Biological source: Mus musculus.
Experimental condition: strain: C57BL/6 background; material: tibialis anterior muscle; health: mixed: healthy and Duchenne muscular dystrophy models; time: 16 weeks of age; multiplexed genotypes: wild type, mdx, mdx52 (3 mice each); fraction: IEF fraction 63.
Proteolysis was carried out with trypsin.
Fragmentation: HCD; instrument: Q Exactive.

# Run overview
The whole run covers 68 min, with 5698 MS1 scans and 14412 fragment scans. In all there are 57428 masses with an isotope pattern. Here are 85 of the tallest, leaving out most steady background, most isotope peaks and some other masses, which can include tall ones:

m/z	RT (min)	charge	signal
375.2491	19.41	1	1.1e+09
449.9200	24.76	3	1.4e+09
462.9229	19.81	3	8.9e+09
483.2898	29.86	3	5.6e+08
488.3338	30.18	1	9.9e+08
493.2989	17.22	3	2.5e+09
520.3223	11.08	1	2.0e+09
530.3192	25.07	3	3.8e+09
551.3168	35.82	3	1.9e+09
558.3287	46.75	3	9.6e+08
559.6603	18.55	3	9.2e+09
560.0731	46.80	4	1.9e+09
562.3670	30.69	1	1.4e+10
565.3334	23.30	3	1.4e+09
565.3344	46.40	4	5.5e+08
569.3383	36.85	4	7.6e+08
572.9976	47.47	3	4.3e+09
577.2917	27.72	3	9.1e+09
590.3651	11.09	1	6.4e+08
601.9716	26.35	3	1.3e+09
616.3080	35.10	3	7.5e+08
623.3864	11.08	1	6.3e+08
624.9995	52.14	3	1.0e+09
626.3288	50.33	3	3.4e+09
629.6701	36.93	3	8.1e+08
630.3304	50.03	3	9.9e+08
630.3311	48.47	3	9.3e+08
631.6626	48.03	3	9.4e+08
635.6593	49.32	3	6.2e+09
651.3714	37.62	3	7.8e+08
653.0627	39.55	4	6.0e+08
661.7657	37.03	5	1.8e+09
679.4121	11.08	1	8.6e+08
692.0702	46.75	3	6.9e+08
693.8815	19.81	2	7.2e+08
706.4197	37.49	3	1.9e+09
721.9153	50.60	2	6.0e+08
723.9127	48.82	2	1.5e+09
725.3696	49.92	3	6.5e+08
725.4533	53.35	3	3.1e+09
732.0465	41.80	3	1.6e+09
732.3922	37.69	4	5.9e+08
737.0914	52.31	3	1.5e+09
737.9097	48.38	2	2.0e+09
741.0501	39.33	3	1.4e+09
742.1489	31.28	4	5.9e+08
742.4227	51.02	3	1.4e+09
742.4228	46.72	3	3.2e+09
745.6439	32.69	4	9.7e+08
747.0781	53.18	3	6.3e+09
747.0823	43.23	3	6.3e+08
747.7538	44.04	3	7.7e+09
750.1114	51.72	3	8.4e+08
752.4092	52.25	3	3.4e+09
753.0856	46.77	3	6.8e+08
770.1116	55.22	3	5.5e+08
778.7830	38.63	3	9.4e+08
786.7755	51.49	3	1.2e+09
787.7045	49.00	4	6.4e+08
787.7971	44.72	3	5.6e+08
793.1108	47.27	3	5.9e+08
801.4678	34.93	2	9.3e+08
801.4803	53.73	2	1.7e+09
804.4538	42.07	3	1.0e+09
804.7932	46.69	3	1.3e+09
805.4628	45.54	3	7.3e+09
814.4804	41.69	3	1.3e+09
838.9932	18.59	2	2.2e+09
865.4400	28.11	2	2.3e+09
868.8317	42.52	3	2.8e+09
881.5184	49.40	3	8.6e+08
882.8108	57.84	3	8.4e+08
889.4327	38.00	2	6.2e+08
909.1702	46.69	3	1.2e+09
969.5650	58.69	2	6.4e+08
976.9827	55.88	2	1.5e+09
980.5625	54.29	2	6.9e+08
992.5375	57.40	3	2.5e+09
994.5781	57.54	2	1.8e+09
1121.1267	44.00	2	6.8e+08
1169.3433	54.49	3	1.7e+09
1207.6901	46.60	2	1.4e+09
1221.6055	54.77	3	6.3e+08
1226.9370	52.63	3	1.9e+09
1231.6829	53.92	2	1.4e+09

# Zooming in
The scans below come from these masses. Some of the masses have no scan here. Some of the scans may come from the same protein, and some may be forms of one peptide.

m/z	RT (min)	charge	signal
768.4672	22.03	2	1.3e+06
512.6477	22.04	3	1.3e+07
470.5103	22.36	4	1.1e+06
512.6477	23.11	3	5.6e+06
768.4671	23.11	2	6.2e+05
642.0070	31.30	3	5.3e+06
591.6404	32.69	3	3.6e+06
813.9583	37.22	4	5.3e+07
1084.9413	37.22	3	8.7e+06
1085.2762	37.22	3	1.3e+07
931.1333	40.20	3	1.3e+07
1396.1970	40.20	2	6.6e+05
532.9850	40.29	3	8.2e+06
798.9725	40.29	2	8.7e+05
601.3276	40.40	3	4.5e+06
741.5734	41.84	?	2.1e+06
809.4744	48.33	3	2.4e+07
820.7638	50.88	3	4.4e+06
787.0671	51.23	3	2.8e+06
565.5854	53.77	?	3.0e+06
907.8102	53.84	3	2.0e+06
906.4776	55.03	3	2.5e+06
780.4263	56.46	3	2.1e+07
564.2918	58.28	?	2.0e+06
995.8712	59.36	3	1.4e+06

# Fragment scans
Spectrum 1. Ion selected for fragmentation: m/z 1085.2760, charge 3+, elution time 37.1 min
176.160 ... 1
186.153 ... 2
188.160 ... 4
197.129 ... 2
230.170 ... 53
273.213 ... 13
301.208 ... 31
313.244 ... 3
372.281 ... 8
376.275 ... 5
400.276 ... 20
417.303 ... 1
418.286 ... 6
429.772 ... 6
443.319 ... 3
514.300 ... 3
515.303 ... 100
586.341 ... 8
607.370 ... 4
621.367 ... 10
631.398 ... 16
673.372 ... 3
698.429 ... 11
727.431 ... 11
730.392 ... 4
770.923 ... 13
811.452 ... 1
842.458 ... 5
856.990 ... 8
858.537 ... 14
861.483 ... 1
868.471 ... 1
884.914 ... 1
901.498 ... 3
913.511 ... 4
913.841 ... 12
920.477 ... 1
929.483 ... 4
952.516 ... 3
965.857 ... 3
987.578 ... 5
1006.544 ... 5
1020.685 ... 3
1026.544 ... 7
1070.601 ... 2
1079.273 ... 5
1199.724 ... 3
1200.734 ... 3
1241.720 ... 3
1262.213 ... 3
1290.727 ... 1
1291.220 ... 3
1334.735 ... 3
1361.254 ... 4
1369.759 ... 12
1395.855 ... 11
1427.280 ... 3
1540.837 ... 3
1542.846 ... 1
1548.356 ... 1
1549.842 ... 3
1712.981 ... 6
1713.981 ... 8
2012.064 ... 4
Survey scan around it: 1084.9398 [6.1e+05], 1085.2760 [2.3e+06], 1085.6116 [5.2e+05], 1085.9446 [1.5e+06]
Labelled peaks: 197.129: internal PV, 230.170: tag ion, 273.213: a1, 301.208: b1, 372.281: a2, 376.275: y1, 400.276: b2, 429.772: y6^2, 515.303: b3, 586.341: b4, 621.367: b9^2, 631.398: y4, 673.372: b5, 698.429: y11^2, 730.392: b6, 770.923: b12^2, 811.452: internal PGK[TMT6plex]PSD, 856.990: y14^2, 858.537: y6, 913.511: y23^3, 913.841: y23^3+i, 920.477: b15-H2O^2, 929.483: b15^2, 987.578: y7, 1006.544: y17^2, 1079.273: parent-NH3^3, 1199.724: y9, 1200.734: y9+i, 1241.720: b9, 1262.213: y20^2, 1290.727: y21^2, 1291.220: y21^2+i, 1361.254: y23-NH3^2, 1369.759: y23^2, 1395.855: y11, 1427.280: y24^2, 1540.837: b12, 1712.981: y14, 1713.981: y14+i
Ranking:
1) [TMT6plex]-AVN[Deamidated]ASGPGK[TMT6plex]PSDTSEPVLVEARPGTK[TMT6plex] picked at isotope +1 - 90%

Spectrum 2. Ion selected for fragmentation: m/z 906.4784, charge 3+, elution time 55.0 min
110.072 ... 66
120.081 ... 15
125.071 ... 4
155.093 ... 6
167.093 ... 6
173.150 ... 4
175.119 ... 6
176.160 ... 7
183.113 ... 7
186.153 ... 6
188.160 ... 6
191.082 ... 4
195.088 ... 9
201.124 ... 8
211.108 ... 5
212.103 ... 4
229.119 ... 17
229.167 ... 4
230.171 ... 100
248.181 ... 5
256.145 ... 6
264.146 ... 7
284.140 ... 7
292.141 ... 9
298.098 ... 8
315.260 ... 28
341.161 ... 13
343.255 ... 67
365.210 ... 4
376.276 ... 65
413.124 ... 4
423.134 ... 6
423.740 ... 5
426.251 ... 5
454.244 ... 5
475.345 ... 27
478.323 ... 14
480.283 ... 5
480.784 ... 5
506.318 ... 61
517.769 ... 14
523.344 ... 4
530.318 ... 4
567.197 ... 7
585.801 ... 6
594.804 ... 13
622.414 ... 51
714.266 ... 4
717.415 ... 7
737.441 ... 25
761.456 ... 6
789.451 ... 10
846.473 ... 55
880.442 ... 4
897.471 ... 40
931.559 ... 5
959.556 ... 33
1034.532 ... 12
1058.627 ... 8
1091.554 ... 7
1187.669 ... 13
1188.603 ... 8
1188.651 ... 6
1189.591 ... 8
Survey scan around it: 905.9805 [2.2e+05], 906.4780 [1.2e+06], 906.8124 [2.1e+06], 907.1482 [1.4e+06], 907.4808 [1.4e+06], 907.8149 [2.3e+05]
Labelled peaks: 110.072: imm. H, 120.081: imm. F, 167.093: internal GH-CO, 195.088: internal GH, 201.124: internal VE-CO, 211.108: internal VE-H2O, 212.103: internal NP, 229.119: internal VE, 230.171: tag ion, 256.145: internal PW-CO, 284.140: internal PW, 292.141: internal PGH, 298.098: internal HC[Carbamidomethyl], 315.260: a1, 341.161: internal PWG, 343.255: b1, 376.276: y1, 413.124: internal HC[Carbamidomethyl]D, 423.134: internal C[Carbamidomethyl]DF, 454.244: internal PWGI, 475.345: y2, 478.323: a2, 506.318: b2, 517.769: y6^2, 567.197: internal PGHC[Carbamidomethyl]D, 585.801: y8-H2O^2, 594.804: y8^2, 622.414: y3, 714.266: internal PGHC[Carbamidomethyl]DF, 737.441: y4, 761.456: a4, 789.451: b4, 846.473: b5, 880.442: y5-NH3, 897.471: y5, 931.559: a6, 959.556: b6, 1034.532: y6, 1058.627: b7, 1091.554: y7, 1187.669: b8, 1188.603: y8
Ranking:
1) [TMT6plex]-LYPWGIVEVENPGHC[Carbamidomethyl]DFVK[TMT6plex] - 99%

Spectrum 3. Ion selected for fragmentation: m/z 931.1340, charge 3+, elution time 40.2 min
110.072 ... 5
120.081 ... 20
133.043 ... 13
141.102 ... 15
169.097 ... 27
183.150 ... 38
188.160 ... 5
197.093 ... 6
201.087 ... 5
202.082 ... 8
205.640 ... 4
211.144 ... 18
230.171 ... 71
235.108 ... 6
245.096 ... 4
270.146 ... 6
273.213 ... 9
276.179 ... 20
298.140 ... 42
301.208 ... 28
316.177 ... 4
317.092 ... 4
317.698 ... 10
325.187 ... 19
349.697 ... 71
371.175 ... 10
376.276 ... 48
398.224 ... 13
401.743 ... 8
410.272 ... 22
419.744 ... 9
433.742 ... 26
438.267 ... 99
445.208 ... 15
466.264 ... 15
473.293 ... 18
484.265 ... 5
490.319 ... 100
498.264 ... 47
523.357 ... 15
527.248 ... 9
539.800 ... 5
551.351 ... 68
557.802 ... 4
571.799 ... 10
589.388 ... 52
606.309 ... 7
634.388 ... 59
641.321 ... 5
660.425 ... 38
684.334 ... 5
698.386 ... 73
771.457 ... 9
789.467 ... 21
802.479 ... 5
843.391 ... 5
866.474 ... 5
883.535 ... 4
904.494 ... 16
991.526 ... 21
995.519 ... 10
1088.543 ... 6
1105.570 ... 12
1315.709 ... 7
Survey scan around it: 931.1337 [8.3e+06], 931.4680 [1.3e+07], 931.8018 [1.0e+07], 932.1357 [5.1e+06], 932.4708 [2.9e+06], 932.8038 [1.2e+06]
Labelled peaks: 110.072: imm. H, 120.081: imm. F, 133.043: imm. C(cam), 141.102: internal PA-CO, 169.097: internal PA, 183.150: internal PL-CO, 201.087: internal AE, 202.082: internal NS, 211.144: internal PL, 230.171: tag ion, 235.108: internal FS, 245.096: internal M[Oxidation]P, 273.213: a1, 276.179: b3^2, 298.140: internal PAE, 301.208: b1, 325.187: internal PLN, 349.697: b4^2, 371.175: internal C[Carbamidomethyl]PL, 376.276: y1, 398.224: b5^2, 410.272: a2, 433.742: b6^2, 438.267: b2, 445.208: internal PAEF, 473.293: y2-NH3, 490.319: y2, 498.264: b7^2, 523.357: a3, 527.248: internal PLNSD, 551.351: b3, 571.799: b8^2, 589.388: y3, 606.309: b9-H2O^2, 634.388: b4-CH4SO, 660.425: y4, 698.386: b4, 771.457: y5-H2O, 789.467: y5, 802.479: b6-CH4SO, 866.474: b6, 904.494: y6, 991.526: y7, 995.519: b7, 1088.543: y8-NH3, 1105.570: y8, 1315.709: y10
Ranking:
1) [TMT6plex]-AHIM[Oxidation]PAEFSSC[Carbamidomethyl]PLNSDEAVNK[TMT6plex] - 99%

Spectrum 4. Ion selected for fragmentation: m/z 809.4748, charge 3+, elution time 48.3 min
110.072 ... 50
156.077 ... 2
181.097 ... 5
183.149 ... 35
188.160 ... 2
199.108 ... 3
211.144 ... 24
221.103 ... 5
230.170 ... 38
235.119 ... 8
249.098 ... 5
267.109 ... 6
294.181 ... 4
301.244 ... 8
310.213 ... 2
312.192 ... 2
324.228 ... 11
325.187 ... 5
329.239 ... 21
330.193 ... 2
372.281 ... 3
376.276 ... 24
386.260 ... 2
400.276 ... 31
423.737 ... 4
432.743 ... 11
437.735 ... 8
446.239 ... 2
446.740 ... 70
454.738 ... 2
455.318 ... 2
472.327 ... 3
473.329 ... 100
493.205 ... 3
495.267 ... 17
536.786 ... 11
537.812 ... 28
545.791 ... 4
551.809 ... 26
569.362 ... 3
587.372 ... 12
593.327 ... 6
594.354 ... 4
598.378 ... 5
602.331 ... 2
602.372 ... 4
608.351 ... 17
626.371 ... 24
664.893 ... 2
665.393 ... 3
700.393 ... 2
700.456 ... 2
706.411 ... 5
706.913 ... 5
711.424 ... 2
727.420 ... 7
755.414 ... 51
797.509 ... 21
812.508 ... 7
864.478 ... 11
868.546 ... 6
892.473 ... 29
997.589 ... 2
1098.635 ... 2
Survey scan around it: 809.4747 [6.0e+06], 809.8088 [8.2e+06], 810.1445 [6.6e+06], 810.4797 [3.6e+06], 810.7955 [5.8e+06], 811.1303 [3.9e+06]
Labelled peaks: nothing assigned
Ranking: no confident match

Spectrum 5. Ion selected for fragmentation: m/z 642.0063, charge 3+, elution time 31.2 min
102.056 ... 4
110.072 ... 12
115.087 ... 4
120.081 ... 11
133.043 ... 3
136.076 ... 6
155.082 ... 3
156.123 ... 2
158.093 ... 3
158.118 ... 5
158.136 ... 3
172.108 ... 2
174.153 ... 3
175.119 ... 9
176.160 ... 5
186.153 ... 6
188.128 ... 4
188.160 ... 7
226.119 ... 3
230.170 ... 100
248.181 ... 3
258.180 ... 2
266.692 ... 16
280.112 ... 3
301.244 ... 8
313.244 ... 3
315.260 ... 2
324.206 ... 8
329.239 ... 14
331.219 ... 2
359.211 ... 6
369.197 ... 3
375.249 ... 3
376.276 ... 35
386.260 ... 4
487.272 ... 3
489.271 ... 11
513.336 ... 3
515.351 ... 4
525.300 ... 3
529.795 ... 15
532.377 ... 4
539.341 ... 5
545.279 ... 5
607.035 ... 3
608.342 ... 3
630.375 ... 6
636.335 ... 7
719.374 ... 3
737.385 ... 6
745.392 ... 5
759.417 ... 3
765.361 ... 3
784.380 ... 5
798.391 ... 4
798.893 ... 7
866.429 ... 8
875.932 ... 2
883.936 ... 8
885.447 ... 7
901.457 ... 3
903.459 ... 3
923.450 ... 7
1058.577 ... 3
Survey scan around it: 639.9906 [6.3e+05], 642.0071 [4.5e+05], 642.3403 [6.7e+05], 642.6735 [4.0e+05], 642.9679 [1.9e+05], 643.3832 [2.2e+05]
Labelled peaks: 102.056: imm. E, 120.081: imm. F, 133.043: imm. C(cam), 230.170: tag ion, 258.180: y2-NH3^2, 266.692: y2^2, 301.244: a1, 324.206: y3^2, 329.239: b1, 376.276: y1, 489.271: b2, 515.351: y2-NH3, 529.795: y7^2, 532.377: y2, 608.342: a3, 630.375: y3-NH3, 636.335: b3, 719.374: b4-H2O, 737.385: b4, 759.417: y4-NH3, 798.391: y11^2, 798.893: y11^2+i, 866.429: b5, 923.450: b6, 1058.577: y7
Ranking:
1) [TMT6plex]-VC[Carbamidomethyl]FTEGPQEDRK[TMT6plex] - 99%

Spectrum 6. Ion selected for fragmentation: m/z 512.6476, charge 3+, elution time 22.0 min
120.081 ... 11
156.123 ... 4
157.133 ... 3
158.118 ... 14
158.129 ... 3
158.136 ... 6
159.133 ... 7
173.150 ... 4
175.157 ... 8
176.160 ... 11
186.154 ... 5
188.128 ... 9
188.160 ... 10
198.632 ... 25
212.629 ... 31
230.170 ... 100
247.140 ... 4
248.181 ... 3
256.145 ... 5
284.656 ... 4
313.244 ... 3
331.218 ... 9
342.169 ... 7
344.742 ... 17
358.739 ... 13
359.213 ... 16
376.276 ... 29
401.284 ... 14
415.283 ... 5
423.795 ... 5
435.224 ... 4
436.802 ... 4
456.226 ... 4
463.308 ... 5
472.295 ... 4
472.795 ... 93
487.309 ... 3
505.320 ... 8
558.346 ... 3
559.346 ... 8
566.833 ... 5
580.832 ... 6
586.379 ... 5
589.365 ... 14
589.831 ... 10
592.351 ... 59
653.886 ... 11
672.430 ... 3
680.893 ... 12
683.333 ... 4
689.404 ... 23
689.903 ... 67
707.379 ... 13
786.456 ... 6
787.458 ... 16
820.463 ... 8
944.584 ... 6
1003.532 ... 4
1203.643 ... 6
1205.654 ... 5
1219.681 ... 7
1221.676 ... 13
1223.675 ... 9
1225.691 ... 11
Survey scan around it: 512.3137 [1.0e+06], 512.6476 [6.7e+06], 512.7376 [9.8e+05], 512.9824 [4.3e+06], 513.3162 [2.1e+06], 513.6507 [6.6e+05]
Labelled peaks: 230.170: tag ion, 331.218: a1, 358.739: b2^2, 359.213: b1, 376.276: y1, 415.283: b3^2, 472.795: b4^2, 487.309: y2-H2O, 505.320: y2, 580.832: b6^2, 586.379: internal K[TMT6plex]ID, 589.365: y6^2, 592.351: y3, 707.379: y4, 820.463: y5, 944.584: b4
Ranking:
1) [TMT6plex]-EK[TMT6plex]IDSEK[TMT6plex] - 99%

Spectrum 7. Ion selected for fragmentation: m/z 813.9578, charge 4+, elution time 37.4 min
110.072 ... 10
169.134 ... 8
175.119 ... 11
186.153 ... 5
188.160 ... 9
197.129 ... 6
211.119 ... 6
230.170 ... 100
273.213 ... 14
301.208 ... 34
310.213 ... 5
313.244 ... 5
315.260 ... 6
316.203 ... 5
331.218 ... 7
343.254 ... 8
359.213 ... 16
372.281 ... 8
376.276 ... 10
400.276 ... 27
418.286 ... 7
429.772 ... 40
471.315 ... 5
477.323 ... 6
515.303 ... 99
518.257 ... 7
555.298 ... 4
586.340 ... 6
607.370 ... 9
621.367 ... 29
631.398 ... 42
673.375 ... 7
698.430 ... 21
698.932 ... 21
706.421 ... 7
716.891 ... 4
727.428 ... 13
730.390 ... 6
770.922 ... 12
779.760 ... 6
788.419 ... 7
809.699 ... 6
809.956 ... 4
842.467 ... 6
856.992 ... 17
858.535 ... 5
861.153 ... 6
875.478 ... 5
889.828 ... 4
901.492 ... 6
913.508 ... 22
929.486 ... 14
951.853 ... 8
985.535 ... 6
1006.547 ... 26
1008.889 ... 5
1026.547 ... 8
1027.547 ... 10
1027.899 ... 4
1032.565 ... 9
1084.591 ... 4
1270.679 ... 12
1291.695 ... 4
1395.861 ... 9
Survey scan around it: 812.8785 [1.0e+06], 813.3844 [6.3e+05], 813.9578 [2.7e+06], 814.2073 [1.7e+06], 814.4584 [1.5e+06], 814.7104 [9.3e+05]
Labelled peaks: 169.134: internal PV-CO, 197.129: internal PV, 230.170: tag ion, 273.213: a1, 301.208: b1, 310.213: internal PVL, 316.203: y4^2, 372.281: a2, 376.276: y1, 400.276: b2, 429.772: y6^2, 477.323: y2, 515.303: b3, 586.340: b4, 621.367: b9^2, 631.398: y4, 673.375: b5, 698.430: y11^2, 698.932: y11^2+i, 730.390: b6, 770.922: b12^2, 809.699: parent-NH3^4, 809.956: parent-NH3^4+i, 856.992: y14^2, 858.535: y6, 889.828: y22^3, 913.508: y23^3, 929.486: b15^2, 951.853: y24^3, 1006.547: y17^2, 1027.547: b17^2, 1395.861: y11
Ranking:
1) [TMT6plex]-AVN[Deamidated]ASGPGK[TMT6plex]PSDTSEPVLVEARPGTK[TMT6plex] - 99%

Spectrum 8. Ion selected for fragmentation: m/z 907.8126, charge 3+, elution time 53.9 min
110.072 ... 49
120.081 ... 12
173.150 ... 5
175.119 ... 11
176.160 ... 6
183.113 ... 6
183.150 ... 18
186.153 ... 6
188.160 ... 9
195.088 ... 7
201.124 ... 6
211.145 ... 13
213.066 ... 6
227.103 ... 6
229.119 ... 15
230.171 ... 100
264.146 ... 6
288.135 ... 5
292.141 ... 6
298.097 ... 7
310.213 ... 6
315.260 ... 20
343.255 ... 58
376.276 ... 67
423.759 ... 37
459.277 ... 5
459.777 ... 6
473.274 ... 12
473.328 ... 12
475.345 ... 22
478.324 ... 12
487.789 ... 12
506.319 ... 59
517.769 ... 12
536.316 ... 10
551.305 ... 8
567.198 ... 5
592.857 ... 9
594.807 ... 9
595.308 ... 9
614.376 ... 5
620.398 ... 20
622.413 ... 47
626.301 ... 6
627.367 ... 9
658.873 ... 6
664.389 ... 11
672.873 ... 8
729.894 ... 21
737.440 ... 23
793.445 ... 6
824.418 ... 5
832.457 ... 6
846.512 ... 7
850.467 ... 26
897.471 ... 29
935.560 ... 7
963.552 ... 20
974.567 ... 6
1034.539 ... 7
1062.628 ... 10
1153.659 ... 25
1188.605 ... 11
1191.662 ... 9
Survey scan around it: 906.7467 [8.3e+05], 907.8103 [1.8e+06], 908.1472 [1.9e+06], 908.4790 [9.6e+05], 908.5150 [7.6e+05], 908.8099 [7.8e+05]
Compared with scan 2, this peptide measures about 4.00 Da heavier. Recurring here: scan 2's y2, y3, y4, y5, y6, y6^2, y8 and y8^2. Moved by the same mass: scan 2's b4 to 793.445, b5 to 850.467, b6 to 963.552, b7 to 1062.628, b8 to 1191.662.
Labelled peaks: 110.072: imm. H, 120.081: imm. F, 195.088: internal GH, 201.124: internal VE-CO, 229.119: internal VE, 230.171: tag ion, 288.135: internal PW[Trp->Kynurenin], 292.141: internal PGH, 298.097: internal HC[Carbamidomethyl], 315.260: a1, 343.255: b1, 376.276: y1, 475.345: y2, 478.324: a2, 506.319: b2, 517.769: y6^2, 567.198: internal PGHC[Carbamidomethyl]D, 594.807: y8^2, 595.308: y8^2+i, 622.413: y3, 737.440: y4, 793.445: b4, 832.457: b5-H2O, 850.467: b5, 897.471: y5, 935.560: a6, 963.552: b6, 1034.539: y6, 1062.628: b7, 1188.605: y8, 1191.662: b8
Ranking:
1) [TMT6plex]-LYPW[Trp->Kynurenin]GIVEVENPGHC[Carbamidomethyl]DFVK[TMT6plex] - 90%

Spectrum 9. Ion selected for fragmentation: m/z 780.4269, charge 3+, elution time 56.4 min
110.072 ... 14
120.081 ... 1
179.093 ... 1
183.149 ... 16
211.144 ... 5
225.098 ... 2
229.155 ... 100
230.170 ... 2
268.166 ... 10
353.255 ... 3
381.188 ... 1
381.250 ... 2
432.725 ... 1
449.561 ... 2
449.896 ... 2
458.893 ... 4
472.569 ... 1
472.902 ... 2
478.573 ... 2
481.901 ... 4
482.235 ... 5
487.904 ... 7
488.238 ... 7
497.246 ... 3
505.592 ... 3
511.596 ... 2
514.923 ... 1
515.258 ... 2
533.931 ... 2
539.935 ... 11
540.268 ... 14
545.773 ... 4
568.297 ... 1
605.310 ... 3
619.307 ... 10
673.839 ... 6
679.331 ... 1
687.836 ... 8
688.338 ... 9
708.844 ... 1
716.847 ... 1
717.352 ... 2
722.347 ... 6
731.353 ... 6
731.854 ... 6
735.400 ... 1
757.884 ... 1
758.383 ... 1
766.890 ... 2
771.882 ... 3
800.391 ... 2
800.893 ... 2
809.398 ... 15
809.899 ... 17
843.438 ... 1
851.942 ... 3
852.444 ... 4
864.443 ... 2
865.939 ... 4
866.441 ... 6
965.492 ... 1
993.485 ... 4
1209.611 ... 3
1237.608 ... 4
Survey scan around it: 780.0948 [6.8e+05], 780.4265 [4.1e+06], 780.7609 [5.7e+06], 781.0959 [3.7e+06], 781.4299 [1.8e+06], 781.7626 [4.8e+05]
Labelled peaks: 110.072: imm. H, 120.081: imm. F, 211.144: y2-H2O, 225.098: internal HS, 229.155: y2, 230.170: tag ion, 268.166: internal GLP, 381.188: internal HSVG, 381.250: y4-H2O, 432.725: b5^2, 488.238: b6-H2O^2, 497.246: b6^2, 545.773: b7^2, 619.307: b8^2, 687.836: b9^2, 688.338: b9^2+i, 722.347: b10-H2O^2, 731.353: b10^2, 731.854: b10^2+i, 735.400: b4, 771.882: b11-H2O^2, 800.391: b12-H2O^2, 800.893: b12-H2O^2+i, 809.398: b12^2, 809.899: b12^2+i, 864.443: b5, 865.939: b13^2, 866.441: b13^2+i, 965.492: a6, 993.485: b6, 1209.611: a8, 1237.608: b8
Ranking:
1) [TMT6plex]-YRGEEEPFHSVGLPIGLPL - 99%

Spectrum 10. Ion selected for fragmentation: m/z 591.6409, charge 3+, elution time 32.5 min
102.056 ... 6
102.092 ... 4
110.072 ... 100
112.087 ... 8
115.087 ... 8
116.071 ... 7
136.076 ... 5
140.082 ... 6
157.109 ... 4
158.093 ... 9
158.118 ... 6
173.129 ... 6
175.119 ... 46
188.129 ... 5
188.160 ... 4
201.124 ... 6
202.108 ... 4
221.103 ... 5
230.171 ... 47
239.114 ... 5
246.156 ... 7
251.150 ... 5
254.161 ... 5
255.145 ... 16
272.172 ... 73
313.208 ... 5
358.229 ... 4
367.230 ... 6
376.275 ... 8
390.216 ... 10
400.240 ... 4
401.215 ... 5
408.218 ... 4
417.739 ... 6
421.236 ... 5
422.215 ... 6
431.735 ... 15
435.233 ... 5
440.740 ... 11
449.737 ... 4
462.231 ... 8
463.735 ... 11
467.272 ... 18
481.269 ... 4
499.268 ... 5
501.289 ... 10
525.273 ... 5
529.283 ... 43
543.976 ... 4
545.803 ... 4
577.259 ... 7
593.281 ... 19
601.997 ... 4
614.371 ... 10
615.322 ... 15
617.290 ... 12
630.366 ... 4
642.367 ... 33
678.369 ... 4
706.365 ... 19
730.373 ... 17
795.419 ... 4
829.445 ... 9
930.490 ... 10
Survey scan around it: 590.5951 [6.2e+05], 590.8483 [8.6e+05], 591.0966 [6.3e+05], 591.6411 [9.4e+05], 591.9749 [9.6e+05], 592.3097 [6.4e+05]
Labelled peaks: 102.056: imm. E, 110.072: imm. H, 112.087: imm. R-NH3, 157.109: y1-H2O, 158.093: y1-NH3, 173.129: internal TV-CO, 175.119: y1, 201.124: internal TV, 221.103: internal HT-H2O, 230.171: tag ion, 239.114: internal HT, 251.150: internal IH, 254.161: y2-H2O, 255.145: y2-NH3, 272.172: y2, 400.240: b2-CH4SO, 401.215: y3, 422.215: b5^2, 463.735: b6-H2O^2, 525.273: y9-H2O^2, 529.283: b3-CH4SO, 593.281: b3, 617.290: y5, 642.367: b4-CH4SO, 678.369: a4, 706.365: b4, 730.373: y6, 829.445: y7, 930.490: y8
Ranking:
1) [TMT6plex]-M[Oxidation]SEIHTVLSEEPR - 99%

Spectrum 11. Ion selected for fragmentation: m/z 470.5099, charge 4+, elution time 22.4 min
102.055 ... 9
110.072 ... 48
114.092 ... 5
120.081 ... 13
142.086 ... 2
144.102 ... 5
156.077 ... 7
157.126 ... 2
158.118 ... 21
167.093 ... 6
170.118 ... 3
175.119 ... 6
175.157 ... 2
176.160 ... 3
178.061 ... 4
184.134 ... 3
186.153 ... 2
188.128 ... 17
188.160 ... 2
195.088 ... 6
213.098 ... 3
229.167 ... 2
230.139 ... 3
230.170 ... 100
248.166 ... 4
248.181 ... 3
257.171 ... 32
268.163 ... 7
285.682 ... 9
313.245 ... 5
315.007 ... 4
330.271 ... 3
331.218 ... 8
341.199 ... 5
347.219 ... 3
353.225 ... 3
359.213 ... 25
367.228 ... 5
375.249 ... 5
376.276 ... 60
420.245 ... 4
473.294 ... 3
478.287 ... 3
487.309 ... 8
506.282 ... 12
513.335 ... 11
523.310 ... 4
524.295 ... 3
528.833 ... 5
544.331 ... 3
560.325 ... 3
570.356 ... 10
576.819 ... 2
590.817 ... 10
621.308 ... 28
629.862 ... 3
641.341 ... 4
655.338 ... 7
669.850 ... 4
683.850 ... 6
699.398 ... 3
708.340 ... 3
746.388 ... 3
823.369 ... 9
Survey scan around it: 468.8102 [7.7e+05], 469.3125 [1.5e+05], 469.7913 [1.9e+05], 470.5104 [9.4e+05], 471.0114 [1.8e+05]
Labelled peaks: 102.055: imm. E, 110.072: imm. H, 120.081: imm. F, 167.093: internal GH-CO, 195.088: internal GH, 230.170: tag ion, 257.171: y2^2, 285.682: y3^2, 331.218: a1, 341.199: y4-H2O^2, 359.213: b1, 376.276: y1, 420.245: y7^3, 473.294: internal DK[TMT6plex], 478.287: a2, 487.309: internal K[TMT6plex]E, 506.282: b2, 513.335: y2, 528.833: y5^2, 544.331: internal K[TMT6plex]EG, 560.325: internal SDK[TMT6plex], 570.356: y3, 590.817: b6^2, 621.308: b3, 629.862: y7^2, 655.338: b7^2, 683.850: b8^2, 699.398: y4, 708.340: b4, 823.369: b5
Ranking:
1) [TMT6plex]-EFN[Deamidated]SDK[TMT6plex]EGHK[TMT6plex] - 99%

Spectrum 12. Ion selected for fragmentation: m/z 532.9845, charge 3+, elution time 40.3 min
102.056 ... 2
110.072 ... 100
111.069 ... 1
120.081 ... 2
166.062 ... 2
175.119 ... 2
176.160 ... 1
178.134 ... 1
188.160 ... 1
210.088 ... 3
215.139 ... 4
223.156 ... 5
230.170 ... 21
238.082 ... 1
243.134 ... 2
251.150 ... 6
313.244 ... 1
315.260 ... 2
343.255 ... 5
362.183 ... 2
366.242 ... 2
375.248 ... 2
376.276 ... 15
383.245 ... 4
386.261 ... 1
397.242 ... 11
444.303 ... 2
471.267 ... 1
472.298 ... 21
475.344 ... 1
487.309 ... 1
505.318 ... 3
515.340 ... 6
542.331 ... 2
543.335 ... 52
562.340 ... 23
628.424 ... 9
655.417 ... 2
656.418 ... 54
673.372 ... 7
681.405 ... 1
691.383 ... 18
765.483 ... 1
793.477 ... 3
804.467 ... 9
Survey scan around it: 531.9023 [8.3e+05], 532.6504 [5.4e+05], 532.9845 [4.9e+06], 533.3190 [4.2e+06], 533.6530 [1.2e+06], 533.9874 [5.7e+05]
Labelled peaks: 102.056: imm. E, 110.072: imm. H, 215.139: internal LE-CO, 223.156: internal IH-CO, 230.170: tag ion, 243.134: internal LE, 251.150: internal IH, 315.260: a1, 343.255: b1, 376.276: y1, 397.242: b5^2, 444.303: a2, 471.267: y6^2, 472.298: b2, 487.309: y2-H2O, 505.318: y2, 515.340: a3, 543.335: b3, 562.340: y3, 628.424: a4, 656.418: b4, 673.372: y4-H2O, 691.383: y4, 765.483: a5, 793.477: b5, 804.467: y5
Ranking:
1) [TMT6plex]-LQ[Deamidated]AIHLEGEK[TMT6plex] - 99%

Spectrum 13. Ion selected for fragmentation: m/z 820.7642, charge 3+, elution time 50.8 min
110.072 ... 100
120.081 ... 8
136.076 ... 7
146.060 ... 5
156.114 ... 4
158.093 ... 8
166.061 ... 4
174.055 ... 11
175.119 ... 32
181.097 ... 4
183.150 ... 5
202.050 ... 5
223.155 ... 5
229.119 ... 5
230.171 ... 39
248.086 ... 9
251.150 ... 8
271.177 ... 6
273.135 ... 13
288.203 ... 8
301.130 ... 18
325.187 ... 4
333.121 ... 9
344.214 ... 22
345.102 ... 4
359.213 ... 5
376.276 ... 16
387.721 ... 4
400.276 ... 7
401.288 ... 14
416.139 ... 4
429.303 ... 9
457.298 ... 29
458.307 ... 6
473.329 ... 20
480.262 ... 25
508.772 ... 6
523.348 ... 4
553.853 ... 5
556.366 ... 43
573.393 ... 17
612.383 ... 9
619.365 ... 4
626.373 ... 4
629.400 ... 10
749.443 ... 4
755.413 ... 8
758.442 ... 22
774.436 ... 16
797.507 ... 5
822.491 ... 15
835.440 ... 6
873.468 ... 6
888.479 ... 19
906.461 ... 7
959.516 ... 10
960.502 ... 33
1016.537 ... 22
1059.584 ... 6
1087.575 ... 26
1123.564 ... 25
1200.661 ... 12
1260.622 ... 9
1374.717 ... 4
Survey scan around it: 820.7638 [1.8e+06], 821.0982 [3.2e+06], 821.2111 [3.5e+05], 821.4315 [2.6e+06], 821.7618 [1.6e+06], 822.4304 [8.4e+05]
Labelled peaks: 110.072: imm. H, 136.076: imm. Y, 158.093: y1-NH3, 175.119: y1, 223.155: internal LH-CO, 229.119: internal EV, 230.171: tag ion, 251.150: internal LH, 271.177: y2-NH3, 273.135: internal HY-CO, 288.203: y2, 301.130: internal HY, 333.121: internal W[Dioxidation]N, 344.214: b1, 401.288: y3, 429.303: a2, 457.298: b2, 556.366: b3, 629.400: y5, 758.442: y6, 774.436: b4, 873.468: y7, 888.479: b5, 959.516: b6, 960.502: y8, 1016.537: b7, 1059.584: a8, 1087.575: b8, 1123.564: y9, 1200.661: b9, 1260.622: y10
Ranking:
1) [TMT6plex]-NLVW[Dioxidation]NAGALHYSDEVEIIR - 90%

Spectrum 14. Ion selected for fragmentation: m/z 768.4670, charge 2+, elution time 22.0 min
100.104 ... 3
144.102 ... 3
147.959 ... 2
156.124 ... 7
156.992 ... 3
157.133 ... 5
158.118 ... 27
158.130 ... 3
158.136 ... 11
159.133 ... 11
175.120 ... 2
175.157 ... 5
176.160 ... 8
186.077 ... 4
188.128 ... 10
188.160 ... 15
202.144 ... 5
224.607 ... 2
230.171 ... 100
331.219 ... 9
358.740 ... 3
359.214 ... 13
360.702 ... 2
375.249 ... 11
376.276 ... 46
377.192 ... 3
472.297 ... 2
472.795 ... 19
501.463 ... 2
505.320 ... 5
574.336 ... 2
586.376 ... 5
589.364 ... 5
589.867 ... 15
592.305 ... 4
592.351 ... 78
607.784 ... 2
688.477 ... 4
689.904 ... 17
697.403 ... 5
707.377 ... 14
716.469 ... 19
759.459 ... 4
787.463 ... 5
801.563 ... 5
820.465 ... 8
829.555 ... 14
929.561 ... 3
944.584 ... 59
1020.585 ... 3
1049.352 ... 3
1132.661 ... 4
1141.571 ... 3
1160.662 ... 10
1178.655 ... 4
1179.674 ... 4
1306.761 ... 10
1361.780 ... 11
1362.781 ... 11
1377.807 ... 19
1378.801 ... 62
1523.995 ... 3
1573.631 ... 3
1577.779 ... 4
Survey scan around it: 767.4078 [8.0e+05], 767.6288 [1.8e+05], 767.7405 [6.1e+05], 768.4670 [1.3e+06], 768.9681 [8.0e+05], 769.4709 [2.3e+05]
The same neutral mass as scan 6, at another charge and at about the same time. Recurring here: that scan's b4, b4^2, y1, y2, y3, y4, y5 and y6^2.
Labelled peaks: 230.171: tag ion, 331.219: a1, 359.214: b1, 376.276: y1, 472.795: b4^2, 505.320: y2, 574.336: y3-H2O, 586.376: internal K[TMT6plex]ID, 589.364: y6^2, 592.351: y3, 688.477: a2, 707.377: y4, 716.469: b2, 759.459: parent-H2O^2, 801.563: a3, 820.465: y5, 829.555: b3, 944.584: b4, 1132.661: a6, 1160.662: b6
Ranking:
1) [TMT6plex]-EK[TMT6plex]IDSEK[TMT6plex] - 99%

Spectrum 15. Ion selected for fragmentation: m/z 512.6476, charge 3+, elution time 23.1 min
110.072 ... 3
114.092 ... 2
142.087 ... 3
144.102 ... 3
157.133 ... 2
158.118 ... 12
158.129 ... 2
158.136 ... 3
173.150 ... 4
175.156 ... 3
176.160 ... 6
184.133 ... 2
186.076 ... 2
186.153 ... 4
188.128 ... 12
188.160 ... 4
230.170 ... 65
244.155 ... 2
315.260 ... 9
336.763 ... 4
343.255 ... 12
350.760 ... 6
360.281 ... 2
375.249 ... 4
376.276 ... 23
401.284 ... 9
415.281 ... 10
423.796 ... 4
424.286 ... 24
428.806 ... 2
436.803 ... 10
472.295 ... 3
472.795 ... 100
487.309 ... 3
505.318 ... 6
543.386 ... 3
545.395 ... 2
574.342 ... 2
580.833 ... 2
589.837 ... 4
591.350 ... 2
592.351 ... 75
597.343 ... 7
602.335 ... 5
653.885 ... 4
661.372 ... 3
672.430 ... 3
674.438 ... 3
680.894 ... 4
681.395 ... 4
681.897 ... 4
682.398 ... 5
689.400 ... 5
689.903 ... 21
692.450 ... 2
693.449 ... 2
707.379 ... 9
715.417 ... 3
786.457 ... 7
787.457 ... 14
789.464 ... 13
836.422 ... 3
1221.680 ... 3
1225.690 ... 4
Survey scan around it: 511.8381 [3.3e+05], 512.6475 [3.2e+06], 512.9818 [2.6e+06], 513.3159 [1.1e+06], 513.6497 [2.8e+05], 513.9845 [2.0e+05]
The same precursor as scan 6. The peaks in common include that scan's b3^2, b4^2, b6^2, y1, y2, y3 and y4.
Labelled peaks: 230.170: tag ion, 244.155: y2-H2O^2, 376.276: y1, 415.281: b3^2, 472.795: b4^2, 487.309: y2-H2O, 505.318: y2, 574.342: y3-H2O, 580.833: b6^2, 592.351: y3, 707.379: y4
Ranking:
1) [TMT6plex]-EK[TMT6plex]IDSEK[TMT6plex] - 85%

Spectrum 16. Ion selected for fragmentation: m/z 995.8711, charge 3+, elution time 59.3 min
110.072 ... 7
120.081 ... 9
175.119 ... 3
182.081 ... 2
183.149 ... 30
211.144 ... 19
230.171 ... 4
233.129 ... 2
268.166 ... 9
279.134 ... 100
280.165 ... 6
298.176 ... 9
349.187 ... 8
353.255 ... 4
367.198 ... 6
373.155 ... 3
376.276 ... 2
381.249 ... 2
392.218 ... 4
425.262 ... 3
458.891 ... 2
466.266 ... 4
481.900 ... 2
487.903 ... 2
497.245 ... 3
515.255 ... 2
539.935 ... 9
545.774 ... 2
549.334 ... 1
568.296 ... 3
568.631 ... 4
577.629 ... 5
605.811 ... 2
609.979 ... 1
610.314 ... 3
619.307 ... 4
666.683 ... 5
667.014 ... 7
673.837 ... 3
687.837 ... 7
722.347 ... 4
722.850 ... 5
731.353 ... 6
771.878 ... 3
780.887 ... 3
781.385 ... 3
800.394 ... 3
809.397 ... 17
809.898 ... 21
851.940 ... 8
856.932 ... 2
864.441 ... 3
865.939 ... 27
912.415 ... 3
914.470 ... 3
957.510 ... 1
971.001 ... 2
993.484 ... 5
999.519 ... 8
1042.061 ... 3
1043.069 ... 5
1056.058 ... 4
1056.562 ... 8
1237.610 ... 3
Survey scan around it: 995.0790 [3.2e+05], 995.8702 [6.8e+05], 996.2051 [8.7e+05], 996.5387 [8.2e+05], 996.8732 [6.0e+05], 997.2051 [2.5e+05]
Against scan 9, this peptide measures about 646.33 Da heavier. Recurring here: that scan's b6^2, b7^2, b8, b8^2, b9^2, b10^2, b12^2 and b13^2.
Labelled peaks: 110.072: imm. H, 120.081: imm. F, 182.081: y1, 183.149: internal LP-CO, 211.144: internal LP, 230.171: tag ion, 268.166: internal GLP, 279.134: y2, 280.165: internal PLS-H2O, 298.176: internal PLS, 381.249: internal GLPI, 392.218: y3, 497.245: b6^2, 545.774: b7^2, 549.334: b2, 619.307: b8^2, 687.837: b9^2, 722.347: b10-H2O^2, 722.850: b10-H2O^2+i, 731.353: b10^2, 771.878: b11-H2O^2, 780.887: b11^2, 781.385: b11^2+i, 800.394: b12-H2O^2, 809.397: b12^2, 809.898: b12^2+i, 856.932: b13-H2O^2, 864.441: b5, 865.939: b13^2, 914.470: b14^2, 971.001: b15^2, 993.484: b6, 999.519: b16^2, 1056.058: b17^2, 1056.562: b17^2+i, 1237.610: b8
Ranking:
1) [TMT6plex]-YRGEEEPFHSVGLPIGLPLSSVIPY - 99%

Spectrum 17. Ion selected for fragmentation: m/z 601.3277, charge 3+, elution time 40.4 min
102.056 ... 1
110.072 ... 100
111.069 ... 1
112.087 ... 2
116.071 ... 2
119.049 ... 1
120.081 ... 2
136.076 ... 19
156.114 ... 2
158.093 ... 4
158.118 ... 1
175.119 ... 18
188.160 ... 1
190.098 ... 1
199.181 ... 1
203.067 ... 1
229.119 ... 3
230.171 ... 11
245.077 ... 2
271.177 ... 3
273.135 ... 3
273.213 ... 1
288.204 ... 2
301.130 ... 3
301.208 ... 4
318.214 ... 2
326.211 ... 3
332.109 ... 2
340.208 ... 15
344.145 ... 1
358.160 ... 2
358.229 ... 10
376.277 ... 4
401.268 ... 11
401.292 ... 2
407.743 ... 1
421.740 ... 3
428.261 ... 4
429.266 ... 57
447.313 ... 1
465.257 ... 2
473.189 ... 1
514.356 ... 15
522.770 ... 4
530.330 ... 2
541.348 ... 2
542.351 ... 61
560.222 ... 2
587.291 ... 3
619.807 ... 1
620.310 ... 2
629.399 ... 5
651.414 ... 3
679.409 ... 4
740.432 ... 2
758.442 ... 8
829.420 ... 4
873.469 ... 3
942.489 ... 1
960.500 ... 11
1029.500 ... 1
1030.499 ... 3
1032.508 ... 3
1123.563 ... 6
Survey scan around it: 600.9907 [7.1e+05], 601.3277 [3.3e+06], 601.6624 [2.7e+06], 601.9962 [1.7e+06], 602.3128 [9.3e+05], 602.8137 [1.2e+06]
Relative to scan 13, this peptide measures about 658.31 Da lighter. The peaks in common include that scan's y1, y2, y3, y5, y6, y7, y8 and y9. Shifted by that mass: scan 13's b6 to 301.208 (b1 here), b7 to 358.229 (b2 here), b8 to 429.266 (b3 here), b9 to 542.351 (b4 here).
Labelled peaks: 102.056: imm. E, 110.072: imm. H, 112.087: imm. R-NH3, 136.076: imm. Y, 158.093: y1-NH3, 175.119: y1, 203.067: internal SD, 229.119: internal EV, 230.171: tag ion, 245.077: internal DE, 271.177: y2-NH3, 273.135: internal HY-CO, 273.213: a1, 288.204: y2, 301.130: internal HY, 301.208: b1, 332.109: internal SDE, 340.208: b5^2, 344.145: internal DEV, 358.160: internal EVE, 358.229: b2, 401.268: a3, 401.292: y3, 421.740: b6^2, 429.266: b3, 465.257: b7^2, 473.189: internal DEVE, 514.356: a4, 522.770: b8^2, 530.330: y4, 542.351: b4, 587.291: b9^2, 629.399: y5, 651.414: a5, 679.409: b5, 740.432: y6-H2O, 758.442: y6, 873.469: y7, 942.489: y8-H2O, 960.500: y8, 1123.563: y9
Ranking:
1) [TMT6plex]-AGALHYSDEVEIIR - 99%

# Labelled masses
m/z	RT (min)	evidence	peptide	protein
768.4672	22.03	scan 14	[TMT6plex]-EK[TMT6plex]IDSEK[TMT6plex]	Tpr
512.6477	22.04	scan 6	[TMT6plex]-EK[TMT6plex]IDSEK[TMT6plex]	Tpr
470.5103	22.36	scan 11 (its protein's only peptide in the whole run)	[TMT6plex]-EFN[Deamidated]SDK[TMT6plex]EGHK[TMT6plex]	C3 (rests on one peptide)
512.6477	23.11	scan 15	[TMT6plex]-EK[TMT6plex]IDSEK[TMT6plex]	Tpr
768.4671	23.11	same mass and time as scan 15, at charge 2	[TMT6plex]-EK[TMT6plex]IDSEK[TMT6plex]	Tpr
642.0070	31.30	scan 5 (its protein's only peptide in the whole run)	[TMT6plex]-VC[Carbamidomethyl]FTEGPQEDRK[TMT6plex]	CEFIP (rests on one peptide)
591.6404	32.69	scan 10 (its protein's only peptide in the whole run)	[TMT6plex]-M[Oxidation]SEIHTVLSEEPR	Arhgap5 (rests on one peptide)
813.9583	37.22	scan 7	[TMT6plex]-AVN[Deamidated]ASGPGK[TMT6plex]PSDTSEPVLVEARPGTK[TMT6plex]	Myom2
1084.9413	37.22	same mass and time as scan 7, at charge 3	[TMT6plex]-AVN[Deamidated]ASGPGK[TMT6plex]PSDTSEPVLVEARPGTK[TMT6plex]	Myom2
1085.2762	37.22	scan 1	[TMT6plex]-AVN[Deamidated]ASGPGK[TMT6plex]PSDTSEPVLVEARPGTK[TMT6plex] picked at isotope +1	Myom2
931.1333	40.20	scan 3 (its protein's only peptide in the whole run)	[TMT6plex]-AHIM[Oxidation]PAEFSSC[Carbamidomethyl]PLNSDEAVNK[TMT6plex]	Ester hydrolase C11orf54 homolog (Q91V76) (rests on one peptide)
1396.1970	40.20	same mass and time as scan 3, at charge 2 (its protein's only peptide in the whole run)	[TMT6plex]-AHIM[Oxidation]PAEFSSC[Carbamidomethyl]PLNSDEAVNK[TMT6plex]	Ester hydrolase C11orf54 homolog (Q91V76) (rests on one peptide)
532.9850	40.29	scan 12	[TMT6plex]-LQ[Deamidated]AIHLEGEK[TMT6plex]	Myom2
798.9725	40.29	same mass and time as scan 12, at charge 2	[TMT6plex]-LQ[Deamidated]AIHLEGEK[TMT6plex]	Myom2
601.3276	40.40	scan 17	[TMT6plex]-AGALHYSDEVEIIR	Col6a1
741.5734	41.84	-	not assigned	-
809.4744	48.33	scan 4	not assigned	-
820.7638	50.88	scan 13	[TMT6plex]-NLVW[Dioxidation]NAGALHYSDEVEIIR	Col6a1
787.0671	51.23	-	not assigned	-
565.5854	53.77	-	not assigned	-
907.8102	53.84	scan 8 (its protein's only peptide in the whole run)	[TMT6plex]-LYPW[Trp->Kynurenin]GIVEVENPGHC[Carbamidomethyl]DFVK[TMT6plex]	Septin4 (rests on one peptide)
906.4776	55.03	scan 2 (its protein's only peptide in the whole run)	[TMT6plex]-LYPWGIVEVENPGHC[Carbamidomethyl]DFVK[TMT6plex]	Septin4 (rests on one peptide)
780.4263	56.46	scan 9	[TMT6plex]-YRGEEEPFHSVGLPIGLPL	Myom2
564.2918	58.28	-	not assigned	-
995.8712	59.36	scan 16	[TMT6plex]-YRGEEEPFHSVGLPIGLPLSSVIPY	Myom2

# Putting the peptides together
- Scans 1, 7, 9, 12 and 16: 4 peptides of Myomesin 2 (Myom2, Q14BI5). These scans cover residues 249-273, 486-495 and 889-914 of its 1463 residues.
- Scans 13 and 17: 2 peptides of Collagen alpha-1(VI) chain (Col6a1, Q04857). These scans cover residues 82-100 of its 1025 residues.